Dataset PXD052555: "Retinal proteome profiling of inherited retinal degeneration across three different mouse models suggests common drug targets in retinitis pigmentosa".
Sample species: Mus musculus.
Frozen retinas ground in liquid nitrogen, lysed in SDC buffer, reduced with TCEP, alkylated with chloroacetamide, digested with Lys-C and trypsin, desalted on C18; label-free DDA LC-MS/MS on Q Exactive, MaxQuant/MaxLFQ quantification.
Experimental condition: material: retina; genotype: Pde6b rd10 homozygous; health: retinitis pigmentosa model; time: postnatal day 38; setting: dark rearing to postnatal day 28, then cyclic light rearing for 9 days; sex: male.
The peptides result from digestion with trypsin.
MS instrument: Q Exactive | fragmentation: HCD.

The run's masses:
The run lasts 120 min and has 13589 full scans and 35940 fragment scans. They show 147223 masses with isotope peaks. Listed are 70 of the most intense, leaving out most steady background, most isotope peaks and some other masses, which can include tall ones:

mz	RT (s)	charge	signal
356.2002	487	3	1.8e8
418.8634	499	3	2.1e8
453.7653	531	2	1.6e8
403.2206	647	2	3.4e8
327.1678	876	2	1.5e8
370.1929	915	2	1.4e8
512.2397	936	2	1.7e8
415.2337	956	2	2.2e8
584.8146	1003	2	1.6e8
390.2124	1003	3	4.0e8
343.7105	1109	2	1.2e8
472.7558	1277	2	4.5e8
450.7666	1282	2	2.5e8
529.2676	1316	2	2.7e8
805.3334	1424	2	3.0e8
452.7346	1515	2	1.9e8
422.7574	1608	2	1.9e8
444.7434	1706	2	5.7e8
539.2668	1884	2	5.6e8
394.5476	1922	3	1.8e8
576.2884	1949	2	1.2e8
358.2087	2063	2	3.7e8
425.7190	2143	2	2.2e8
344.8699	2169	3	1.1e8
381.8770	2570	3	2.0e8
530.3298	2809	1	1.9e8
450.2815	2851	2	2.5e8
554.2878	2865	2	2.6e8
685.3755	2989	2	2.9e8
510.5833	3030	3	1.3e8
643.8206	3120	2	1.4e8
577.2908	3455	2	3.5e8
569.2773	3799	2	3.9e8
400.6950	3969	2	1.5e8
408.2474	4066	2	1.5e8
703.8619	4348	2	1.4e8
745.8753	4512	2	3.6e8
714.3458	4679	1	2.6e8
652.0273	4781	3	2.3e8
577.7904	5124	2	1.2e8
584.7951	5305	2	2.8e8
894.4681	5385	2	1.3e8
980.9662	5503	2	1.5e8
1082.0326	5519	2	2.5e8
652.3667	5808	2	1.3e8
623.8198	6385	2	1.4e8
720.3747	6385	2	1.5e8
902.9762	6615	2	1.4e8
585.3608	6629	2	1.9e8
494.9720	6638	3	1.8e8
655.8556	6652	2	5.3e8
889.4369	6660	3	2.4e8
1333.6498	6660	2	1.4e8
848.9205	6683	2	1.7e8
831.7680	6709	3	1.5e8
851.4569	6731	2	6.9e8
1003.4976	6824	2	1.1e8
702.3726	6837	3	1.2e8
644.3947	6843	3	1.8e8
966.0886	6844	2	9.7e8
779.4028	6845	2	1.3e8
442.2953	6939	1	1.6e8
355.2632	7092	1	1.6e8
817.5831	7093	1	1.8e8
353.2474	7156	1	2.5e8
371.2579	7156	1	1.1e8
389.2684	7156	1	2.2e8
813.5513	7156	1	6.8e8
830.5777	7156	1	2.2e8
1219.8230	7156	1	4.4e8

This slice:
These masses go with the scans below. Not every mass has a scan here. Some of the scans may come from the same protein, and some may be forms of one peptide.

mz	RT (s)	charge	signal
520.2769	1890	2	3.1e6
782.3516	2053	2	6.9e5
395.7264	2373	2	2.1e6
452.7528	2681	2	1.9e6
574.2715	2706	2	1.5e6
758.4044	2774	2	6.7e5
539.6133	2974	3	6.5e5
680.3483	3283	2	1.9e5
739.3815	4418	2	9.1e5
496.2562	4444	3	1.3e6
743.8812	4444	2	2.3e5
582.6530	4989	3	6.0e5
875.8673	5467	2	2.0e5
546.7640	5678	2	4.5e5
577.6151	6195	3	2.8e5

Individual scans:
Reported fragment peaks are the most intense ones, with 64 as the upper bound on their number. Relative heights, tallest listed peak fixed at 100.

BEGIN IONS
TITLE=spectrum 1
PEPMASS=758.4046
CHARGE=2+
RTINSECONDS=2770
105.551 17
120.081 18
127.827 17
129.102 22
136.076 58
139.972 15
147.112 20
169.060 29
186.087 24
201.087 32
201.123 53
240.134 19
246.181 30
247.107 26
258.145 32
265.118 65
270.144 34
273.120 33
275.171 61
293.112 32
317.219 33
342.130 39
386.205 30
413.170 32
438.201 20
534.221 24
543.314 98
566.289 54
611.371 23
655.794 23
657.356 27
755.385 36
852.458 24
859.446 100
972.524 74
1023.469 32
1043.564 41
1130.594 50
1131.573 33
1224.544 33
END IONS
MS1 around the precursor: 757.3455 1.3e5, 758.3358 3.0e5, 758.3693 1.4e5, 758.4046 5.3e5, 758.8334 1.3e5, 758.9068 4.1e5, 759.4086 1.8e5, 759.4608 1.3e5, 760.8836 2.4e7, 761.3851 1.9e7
Proposed sequence: LSGQSAISTQPEAVK
Confidence: confident, 99%
Assigned peaks: 129.102 = y1-18, 147.112 = y1, 186.087 = int(GQ), 201.087 = int(EA), 201.123 = b2, 240.134 = b3-18, 246.181 = y2, 258.145 = b3, 273.120 = int(SGQ), 317.219 = y3, 386.205 = b4, 543.314 = y5, 657.356 = b7, 755.385 = y7-17, 859.446 = y8, 972.524 = y9, 1043.564 = y10, 1130.594 = y11

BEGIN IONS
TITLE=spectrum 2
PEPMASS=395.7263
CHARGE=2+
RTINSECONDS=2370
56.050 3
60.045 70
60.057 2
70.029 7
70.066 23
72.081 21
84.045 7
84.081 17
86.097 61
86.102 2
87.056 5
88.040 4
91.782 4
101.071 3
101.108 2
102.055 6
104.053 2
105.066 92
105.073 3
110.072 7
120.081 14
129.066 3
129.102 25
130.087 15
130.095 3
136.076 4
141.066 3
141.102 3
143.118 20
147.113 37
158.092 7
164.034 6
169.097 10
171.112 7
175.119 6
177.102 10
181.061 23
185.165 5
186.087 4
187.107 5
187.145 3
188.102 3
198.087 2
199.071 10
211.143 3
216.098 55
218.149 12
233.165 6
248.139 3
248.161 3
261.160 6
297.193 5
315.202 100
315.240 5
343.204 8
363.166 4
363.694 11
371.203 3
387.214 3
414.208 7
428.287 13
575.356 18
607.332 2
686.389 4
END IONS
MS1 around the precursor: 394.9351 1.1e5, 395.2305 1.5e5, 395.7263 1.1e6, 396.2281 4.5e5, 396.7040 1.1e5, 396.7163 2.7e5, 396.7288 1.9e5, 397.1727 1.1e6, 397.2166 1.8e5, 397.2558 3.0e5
Proposed sequence: SQFLPAK
Confidence: confident, 99%
Assigned peaks: 60.045 = a1, 70.066 = immonium P, 84.045 = immonium Q-17, 84.081 = immonium K-17, 86.097 = immonium L/I, 101.071 = immonium Q, 101.108 = immonium K, 120.081 = immonium F, 129.102 = y1-18, 130.087 = y1-17, 141.102 = int(PA-28), 147.113 = y1, 169.097 = int(PA), 188.102 = a2, 198.087 = b2-18, 199.071 = b2-17, 211.143 = int(LP), 216.098 = b2, 218.149 = y2, 233.165 = int(FL-28), 261.160 = int(FL), 297.193 = y3-18, 315.202 = y3, 363.166 = b3, 387.214 = prec-17(2+), 428.287 = y4, 575.356 = y5, 686.389 = y6-17

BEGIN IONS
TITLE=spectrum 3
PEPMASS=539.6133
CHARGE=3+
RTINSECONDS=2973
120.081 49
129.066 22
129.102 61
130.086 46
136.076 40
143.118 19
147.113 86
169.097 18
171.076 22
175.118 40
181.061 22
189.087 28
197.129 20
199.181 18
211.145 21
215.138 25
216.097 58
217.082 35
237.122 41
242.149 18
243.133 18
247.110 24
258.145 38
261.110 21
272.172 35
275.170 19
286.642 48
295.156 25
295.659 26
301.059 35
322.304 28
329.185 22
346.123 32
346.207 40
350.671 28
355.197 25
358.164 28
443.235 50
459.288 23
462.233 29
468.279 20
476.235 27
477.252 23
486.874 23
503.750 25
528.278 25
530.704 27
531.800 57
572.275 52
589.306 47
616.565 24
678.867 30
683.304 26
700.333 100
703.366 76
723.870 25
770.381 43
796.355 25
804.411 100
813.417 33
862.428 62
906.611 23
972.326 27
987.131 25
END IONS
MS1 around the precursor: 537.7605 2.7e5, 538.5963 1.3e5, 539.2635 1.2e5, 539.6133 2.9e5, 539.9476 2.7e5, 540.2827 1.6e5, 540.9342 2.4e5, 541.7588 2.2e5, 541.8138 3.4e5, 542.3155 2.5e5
Proposed sequence: TRANEQLTDELAQK
Confidence: confident, 99%
Assigned peaks: 129.102 = y1-18, 130.086 = y1-17, 147.113 = y1, 258.145 = y2-17, 275.170 = y2, 286.642 = b5(2+), 329.185 = y3-17, 346.123 = int(TDE), 346.207 = y3, 350.671 = b6(2+), 443.235 = b4, 459.288 = y4, 572.275 = b5, 683.304 = b6-17, 700.333 = b6, 703.366 = y6, 804.411 = y7, 813.417 = b7

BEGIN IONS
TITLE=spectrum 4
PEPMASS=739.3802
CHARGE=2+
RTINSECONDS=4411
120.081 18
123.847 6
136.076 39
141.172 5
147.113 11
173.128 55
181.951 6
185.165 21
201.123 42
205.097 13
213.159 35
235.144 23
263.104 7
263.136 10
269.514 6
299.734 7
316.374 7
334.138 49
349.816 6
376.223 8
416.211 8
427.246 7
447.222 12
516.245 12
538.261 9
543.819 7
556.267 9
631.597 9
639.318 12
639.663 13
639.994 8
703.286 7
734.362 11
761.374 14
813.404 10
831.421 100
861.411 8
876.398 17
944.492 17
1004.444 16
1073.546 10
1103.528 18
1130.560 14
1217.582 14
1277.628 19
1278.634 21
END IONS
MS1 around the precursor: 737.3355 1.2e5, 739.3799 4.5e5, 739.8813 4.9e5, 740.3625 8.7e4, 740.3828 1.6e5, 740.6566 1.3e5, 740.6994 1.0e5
Proposed sequence: TVFGELPSGGGTVEK
Confidence: confident, 99%
Assigned peaks: 120.081 = immonium F, 147.113 = y1, 173.128 = a2, 201.123 = b2, 205.097 = int(FG), 334.138 = int(FGE), 416.211 = y9(2+), 447.222 = int(FGEL), 516.245 = b5-18, 639.318 = y13(2+), 734.362 = y8, 813.404 = b8-18, 831.421 = b8, 944.492 = y10, 1073.546 = y11, 1103.528 = b12, 1130.560 = y12, 1277.628 = y13, 1278.634 = y13 iso1

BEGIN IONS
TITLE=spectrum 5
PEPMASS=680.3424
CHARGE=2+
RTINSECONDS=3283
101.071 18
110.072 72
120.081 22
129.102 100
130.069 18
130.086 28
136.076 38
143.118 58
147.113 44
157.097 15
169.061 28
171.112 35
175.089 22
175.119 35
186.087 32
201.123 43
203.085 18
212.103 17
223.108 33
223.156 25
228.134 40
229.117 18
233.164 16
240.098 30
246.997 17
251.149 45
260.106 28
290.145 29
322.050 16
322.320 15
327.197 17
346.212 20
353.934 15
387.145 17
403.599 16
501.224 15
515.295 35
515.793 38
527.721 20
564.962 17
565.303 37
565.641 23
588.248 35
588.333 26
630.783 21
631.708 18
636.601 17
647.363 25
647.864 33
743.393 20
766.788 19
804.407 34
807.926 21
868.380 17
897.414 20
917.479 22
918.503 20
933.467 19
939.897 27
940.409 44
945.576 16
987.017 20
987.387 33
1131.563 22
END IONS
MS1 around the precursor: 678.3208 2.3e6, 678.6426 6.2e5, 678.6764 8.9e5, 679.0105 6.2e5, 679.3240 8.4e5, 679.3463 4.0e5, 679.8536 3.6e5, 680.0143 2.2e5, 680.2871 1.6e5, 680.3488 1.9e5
Relative to scan 3, this peptide measures about 257.15 Da lighter. Recurring here: that scan's y1, y3 and y7. Moved by the same mass: scan 3's b4 to 186.087 (b2 here).
Proposed sequence: ANEQLTDELAQK
Confidence: probable, 90%
Assigned peaks: 101.071 = immonium Q, 129.102 = y1-18, 130.086 = y1-17, 147.113 = y1, 169.061 = b2-17, 186.087 = b2, 346.212 = y3, 588.333 = y5, 804.407 = y7, 917.479 = y8

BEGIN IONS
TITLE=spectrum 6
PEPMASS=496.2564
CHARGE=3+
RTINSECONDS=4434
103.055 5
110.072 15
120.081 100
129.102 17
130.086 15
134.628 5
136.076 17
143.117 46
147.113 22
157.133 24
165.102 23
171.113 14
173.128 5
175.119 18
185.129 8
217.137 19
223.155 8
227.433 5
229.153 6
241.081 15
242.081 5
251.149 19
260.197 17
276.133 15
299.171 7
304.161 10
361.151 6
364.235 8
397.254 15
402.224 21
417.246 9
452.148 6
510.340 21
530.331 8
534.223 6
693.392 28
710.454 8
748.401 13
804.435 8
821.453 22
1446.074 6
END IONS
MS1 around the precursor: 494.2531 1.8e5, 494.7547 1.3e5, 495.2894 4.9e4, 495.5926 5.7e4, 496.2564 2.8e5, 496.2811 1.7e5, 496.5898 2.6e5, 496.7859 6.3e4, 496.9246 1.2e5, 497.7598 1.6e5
Proposed sequence: FQEEENSLLHLK
Confidence: confident, 99%
Assigned peaks: 110.072 = immonium H, 120.081 = immonium F, 129.102 = y1-18, 130.086 = y1-17, 147.113 = y1, 260.197 = y2, 276.133 = b2, 364.235 = int(LLH), 397.254 = y3, 510.340 = y4, 534.223 = b4, 710.454 = y6

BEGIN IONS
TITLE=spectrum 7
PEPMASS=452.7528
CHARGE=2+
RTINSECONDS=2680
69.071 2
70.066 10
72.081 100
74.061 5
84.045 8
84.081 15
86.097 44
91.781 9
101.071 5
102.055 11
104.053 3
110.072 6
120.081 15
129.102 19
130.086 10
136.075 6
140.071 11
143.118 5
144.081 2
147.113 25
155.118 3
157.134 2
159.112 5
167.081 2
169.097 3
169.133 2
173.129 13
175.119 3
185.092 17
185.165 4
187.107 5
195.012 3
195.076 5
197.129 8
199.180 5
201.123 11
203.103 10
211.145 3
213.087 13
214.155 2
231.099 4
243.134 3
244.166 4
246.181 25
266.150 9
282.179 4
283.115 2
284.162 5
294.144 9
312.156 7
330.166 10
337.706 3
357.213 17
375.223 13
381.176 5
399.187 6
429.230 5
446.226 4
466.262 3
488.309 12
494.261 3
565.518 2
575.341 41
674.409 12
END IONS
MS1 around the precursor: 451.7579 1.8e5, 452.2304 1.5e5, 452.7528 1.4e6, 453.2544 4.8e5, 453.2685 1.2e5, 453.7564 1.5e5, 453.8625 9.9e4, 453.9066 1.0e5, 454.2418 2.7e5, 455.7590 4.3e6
Proposed sequence: ETVSIEVK
Confidence: confident, 99%
Assigned peaks: 72.081 = immonium V, 74.061 = immonium T, 84.045 = immonium E-18, 84.081 = immonium K-17, 86.097 = immonium L/I, 102.055 = a1, 129.102 = y1-18, 130.086 = y1-17, 147.113 = y1, 159.112 = int(VS-28), 169.097 = int(VS-18), 173.129 = int(TV-28), 187.107 = int(VS), 201.123 = int(TV), 203.103 = a2, 213.087 = b2-18, 231.099 = b2, 243.134 = int(IE), 246.181 = y2, 312.156 = b3-18, 330.166 = b3, 337.706 = y6(2+), 357.213 = y3-18, 375.223 = y3, 399.187 = b4-18, 488.309 = y4, 575.341 = y5, 674.409 = y6

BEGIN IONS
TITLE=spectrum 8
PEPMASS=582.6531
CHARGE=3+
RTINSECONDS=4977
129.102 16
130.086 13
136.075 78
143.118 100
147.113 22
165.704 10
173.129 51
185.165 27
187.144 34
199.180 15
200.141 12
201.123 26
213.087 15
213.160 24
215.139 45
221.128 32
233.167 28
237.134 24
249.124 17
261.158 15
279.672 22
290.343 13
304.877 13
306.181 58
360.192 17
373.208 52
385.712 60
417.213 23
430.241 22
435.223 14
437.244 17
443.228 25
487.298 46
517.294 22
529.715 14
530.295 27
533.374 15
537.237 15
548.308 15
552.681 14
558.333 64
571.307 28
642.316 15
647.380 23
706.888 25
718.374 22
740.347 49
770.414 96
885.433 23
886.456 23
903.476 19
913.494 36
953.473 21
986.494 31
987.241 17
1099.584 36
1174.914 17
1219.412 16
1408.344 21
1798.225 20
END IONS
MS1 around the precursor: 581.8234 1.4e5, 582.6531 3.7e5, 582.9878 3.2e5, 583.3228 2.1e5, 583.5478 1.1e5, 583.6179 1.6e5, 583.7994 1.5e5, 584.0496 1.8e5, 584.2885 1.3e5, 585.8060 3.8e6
Proposed sequence: (+57.02)-LYTLVLTDPDAPSRK
Confidence: likely, 75%
Assigned peaks: 129.102 = y1-18, 130.086 = y1-17, 136.075 = immonium Y, 143.118 = a1, 147.113 = y1, 185.165 = int(LV-28), 187.144 = int(TL-28), 213.087 = int(DP), 213.160 = int(LV), 215.139 = int(TL), 279.672 = y5(2+), 306.181 = a2, 385.712 = y7(2+), 417.213 = b3-18, 435.223 = b3, 443.228 = y8(2+), 487.298 = y4, 530.295 = b4-18, 548.308 = b4, 558.333 = y5, 647.380 = b5, 706.888 = y13(2+), 770.414 = y7, 885.433 = y8, 986.494 = y9, 1099.584 = y10

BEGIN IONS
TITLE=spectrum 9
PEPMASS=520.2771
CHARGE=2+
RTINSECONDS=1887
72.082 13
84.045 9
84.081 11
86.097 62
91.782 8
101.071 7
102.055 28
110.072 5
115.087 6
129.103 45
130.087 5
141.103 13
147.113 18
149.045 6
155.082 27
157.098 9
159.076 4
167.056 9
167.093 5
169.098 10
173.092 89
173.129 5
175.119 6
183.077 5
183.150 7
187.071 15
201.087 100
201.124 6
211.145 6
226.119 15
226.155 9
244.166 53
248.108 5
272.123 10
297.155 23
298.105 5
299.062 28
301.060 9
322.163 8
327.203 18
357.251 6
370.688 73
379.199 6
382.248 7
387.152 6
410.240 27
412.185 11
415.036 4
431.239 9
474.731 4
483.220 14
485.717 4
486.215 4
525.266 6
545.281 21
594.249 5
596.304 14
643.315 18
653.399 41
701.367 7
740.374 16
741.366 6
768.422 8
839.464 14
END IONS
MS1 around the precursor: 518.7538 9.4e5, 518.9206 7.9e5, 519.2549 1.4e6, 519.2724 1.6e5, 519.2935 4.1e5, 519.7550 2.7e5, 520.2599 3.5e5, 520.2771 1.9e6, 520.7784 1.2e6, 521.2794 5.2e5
Proposed sequence: AEADPQAIPK
Confidence: confident, 99%
Assigned peaks: 84.045 = immonium E-18, 84.081 = immonium K-17, 86.097 = immonium L/I, 101.071 = immonium Q, 102.055 = immonium E, 129.103 = y1-18, 130.087 = y1-17, 147.113 = y1, 159.076 = int(AD-28), 173.092 = a2, 183.077 = b2-18, 183.150 = int(IP-28), 187.071 = int(AD), 201.087 = b2, 211.145 = int(IP), 226.119 = int(PQ), 226.155 = y2-18, 244.166 = y2, 272.123 = b3, 297.155 = int(PQA), 327.203 = y6(2+), 357.251 = y3, 387.152 = b4, 410.240 = int(PQAI), 412.185 = int(ADPQ), 594.249 = b6-18, 653.399 = y6, 768.422 = y7, 839.464 = y8

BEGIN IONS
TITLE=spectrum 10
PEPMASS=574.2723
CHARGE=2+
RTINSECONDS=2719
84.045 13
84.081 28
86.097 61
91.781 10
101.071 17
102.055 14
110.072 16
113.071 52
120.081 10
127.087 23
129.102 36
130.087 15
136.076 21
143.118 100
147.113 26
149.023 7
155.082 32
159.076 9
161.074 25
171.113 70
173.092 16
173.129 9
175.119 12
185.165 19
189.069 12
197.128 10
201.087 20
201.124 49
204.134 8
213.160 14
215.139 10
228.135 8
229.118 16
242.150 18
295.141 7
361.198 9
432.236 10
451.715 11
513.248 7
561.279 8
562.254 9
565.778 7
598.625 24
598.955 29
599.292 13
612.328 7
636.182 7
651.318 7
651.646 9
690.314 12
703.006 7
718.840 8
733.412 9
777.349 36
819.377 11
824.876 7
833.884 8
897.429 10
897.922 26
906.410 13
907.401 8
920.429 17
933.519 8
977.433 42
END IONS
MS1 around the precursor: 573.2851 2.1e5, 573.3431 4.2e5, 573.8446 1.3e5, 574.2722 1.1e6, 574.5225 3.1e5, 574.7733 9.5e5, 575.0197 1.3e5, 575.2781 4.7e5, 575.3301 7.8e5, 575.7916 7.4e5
Proposed sequence: AVAESEEAWR
Confidence: confident, 99%
Assigned peaks: 84.045 = immonium E-18, 102.055 = immonium E, 143.118 = a2, 171.113 = b2, 175.119 = y1, 242.150 = b3, 361.198 = y2, 432.236 = y3, 561.279 = y4, 690.314 = y5, 777.349 = y6, 977.433 = y8

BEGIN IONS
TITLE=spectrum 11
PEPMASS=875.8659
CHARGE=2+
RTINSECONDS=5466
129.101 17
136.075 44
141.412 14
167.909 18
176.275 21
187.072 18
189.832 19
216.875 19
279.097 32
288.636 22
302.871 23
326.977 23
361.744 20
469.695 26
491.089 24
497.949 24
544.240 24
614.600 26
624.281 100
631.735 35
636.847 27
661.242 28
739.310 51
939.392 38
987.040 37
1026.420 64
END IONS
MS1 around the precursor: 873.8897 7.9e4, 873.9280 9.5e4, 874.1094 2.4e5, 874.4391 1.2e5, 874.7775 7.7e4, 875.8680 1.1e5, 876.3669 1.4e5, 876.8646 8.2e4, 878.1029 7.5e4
Proposed sequence: EGFYDLSAEDPYGC(+57.02)K
Confidence: probable, 90%
Assigned peaks: 129.101 = y1-18, 136.075 = immonium Y, 187.072 = b2, 624.281 = y5, 739.310 = y6, 939.392 = y8, 1026.420 = y9

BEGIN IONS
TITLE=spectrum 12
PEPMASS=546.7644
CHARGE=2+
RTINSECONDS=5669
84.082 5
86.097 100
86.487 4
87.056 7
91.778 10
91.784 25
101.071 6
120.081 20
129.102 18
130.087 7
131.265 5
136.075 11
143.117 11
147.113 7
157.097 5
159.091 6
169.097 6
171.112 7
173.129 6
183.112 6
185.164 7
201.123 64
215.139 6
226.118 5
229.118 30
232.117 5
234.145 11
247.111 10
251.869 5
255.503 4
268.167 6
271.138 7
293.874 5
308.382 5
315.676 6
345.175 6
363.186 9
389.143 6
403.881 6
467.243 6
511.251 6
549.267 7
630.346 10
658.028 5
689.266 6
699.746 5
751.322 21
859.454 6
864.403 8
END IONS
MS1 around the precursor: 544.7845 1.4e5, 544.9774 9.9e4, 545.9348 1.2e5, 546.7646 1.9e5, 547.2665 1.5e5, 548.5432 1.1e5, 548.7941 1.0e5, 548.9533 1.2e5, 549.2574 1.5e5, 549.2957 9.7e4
Proposed sequence: DLISDWESK
Confidence: confident, 99%
Assigned peaks: 84.082 = immonium K-17, 86.097 = immonium L/I, 129.102 = y1-18, 130.087 = y1-17, 147.113 = y1, 159.091 = immonium W, 201.123 = a2, 229.118 = b2, 234.145 = y2, 345.175 = y3-18, 363.186 = y3, 389.143 = int(SDW), 549.267 = y4, 751.322 = y6, 864.403 = y7

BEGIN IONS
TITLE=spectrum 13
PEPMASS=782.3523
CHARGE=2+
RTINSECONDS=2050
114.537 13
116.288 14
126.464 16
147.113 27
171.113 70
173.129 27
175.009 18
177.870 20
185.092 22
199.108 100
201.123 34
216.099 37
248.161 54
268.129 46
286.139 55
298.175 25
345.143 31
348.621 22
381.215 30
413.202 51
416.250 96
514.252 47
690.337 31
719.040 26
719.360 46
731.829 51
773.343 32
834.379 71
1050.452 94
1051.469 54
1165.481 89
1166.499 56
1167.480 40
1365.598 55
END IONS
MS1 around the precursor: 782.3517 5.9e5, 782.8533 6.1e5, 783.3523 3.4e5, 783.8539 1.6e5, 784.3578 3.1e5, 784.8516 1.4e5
Proposed sequence: TPSLDSEGSNC(+57.02)PATK
Confidence: confident, 99%
Assigned peaks: 147.113 = y1, 171.113 = a2, 173.129 = int(SL-28), 185.092 = int(PS), 199.108 = b2, 201.123 = int(SL), 248.161 = y2, 268.129 = b3-18, 286.139 = b3, 298.175 = int(PSL), 381.215 = b4-18, 413.202 = int(PSLD), 416.250 = y4, 514.252 = b5, 731.829 = y14(2+), 773.343 = prec-18(2+), 834.379 = y8, 1050.452 = y10, 1165.481 = y11, 1365.598 = y13

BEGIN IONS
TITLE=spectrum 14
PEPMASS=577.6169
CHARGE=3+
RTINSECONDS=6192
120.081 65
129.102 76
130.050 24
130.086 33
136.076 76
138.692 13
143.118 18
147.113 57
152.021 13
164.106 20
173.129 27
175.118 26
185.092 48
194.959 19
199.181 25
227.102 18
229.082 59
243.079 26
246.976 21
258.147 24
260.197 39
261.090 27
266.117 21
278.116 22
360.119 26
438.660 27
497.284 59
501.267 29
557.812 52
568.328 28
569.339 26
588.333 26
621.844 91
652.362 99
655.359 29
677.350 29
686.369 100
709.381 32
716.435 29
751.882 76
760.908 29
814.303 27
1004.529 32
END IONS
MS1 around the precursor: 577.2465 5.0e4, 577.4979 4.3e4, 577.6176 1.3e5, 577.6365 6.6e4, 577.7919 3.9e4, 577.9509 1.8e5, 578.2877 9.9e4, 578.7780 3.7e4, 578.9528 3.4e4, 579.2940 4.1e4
Proposed sequence: (+42.01)-GEMEQLRQEAEQLK
Confidence: confident, 99%
Assigned peaks: 129.102 = y1-18, 130.086 = y1-17, 147.113 = y1, 229.082 = b2, 260.197 = y2, 360.119 = b3, 501.267 = y8(2+), 557.812 = y9(2+), 588.333 = y5, 621.844 = y10(2+), 677.350 = y11-18(2+), 686.369 = y11(2+), 751.882 = y12(2+)

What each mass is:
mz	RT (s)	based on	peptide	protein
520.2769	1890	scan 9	AEADPQAIPK	Mecp2
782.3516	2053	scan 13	TPSLDSEGSNC(+57.02)PATK	Agrn
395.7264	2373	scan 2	SQFLPAK	Thumpd1
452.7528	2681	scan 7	ETVSIEVK	Mecp2
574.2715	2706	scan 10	AVAESEEAWR	Crocc
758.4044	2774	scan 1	LSGQSAISTQPEAVK	Macf1
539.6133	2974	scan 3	TRANEQLTDELAQK	Kif5c
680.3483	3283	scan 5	ANEQLTDELAQK	Kif5c
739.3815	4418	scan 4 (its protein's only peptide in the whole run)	TVFGELPSGGGTVEK	Galm (rests on one peptide)
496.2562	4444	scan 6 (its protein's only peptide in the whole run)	FQEEENSLLHLK	Pon2 (rests on one peptide)
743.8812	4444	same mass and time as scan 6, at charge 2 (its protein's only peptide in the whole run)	FQEEENSLLHLK	Pon2 (rests on one peptide)
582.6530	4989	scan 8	(+57.02)-LYTLVLTDPDAPSRK (uncertain)	Pebp1, if the peptide is right
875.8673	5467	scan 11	EGFYDLSAEDPYGC(+57.02)K	Lamb1
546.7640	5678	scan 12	DLISDWESK	Macf1
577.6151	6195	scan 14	(+42.01)-GEMEQLRQEAEQLK	Gnb3

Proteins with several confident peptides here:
- Scans 1 and 12: 2 peptides of Microtubule-actin cross-linking factor 1, isoforms 1/2/3/4 (Macf1, Q9QXZ0). These scans cover residues 4333-4341 and 4670-4684 of its 7354 residues.
- Scans 3 and 5: 2 peptides of Kinesin heavy chain isoform 5C (Kif5c, P28738). These scans cover residues 508-521 of its 956 residues.
- Scans 7 and 9: 2 peptides of Methyl-CpG-binding protein 2 (Mecp2, Q9Z2D6). These scans cover residues 257-266 and 310-317 of its 484 residues.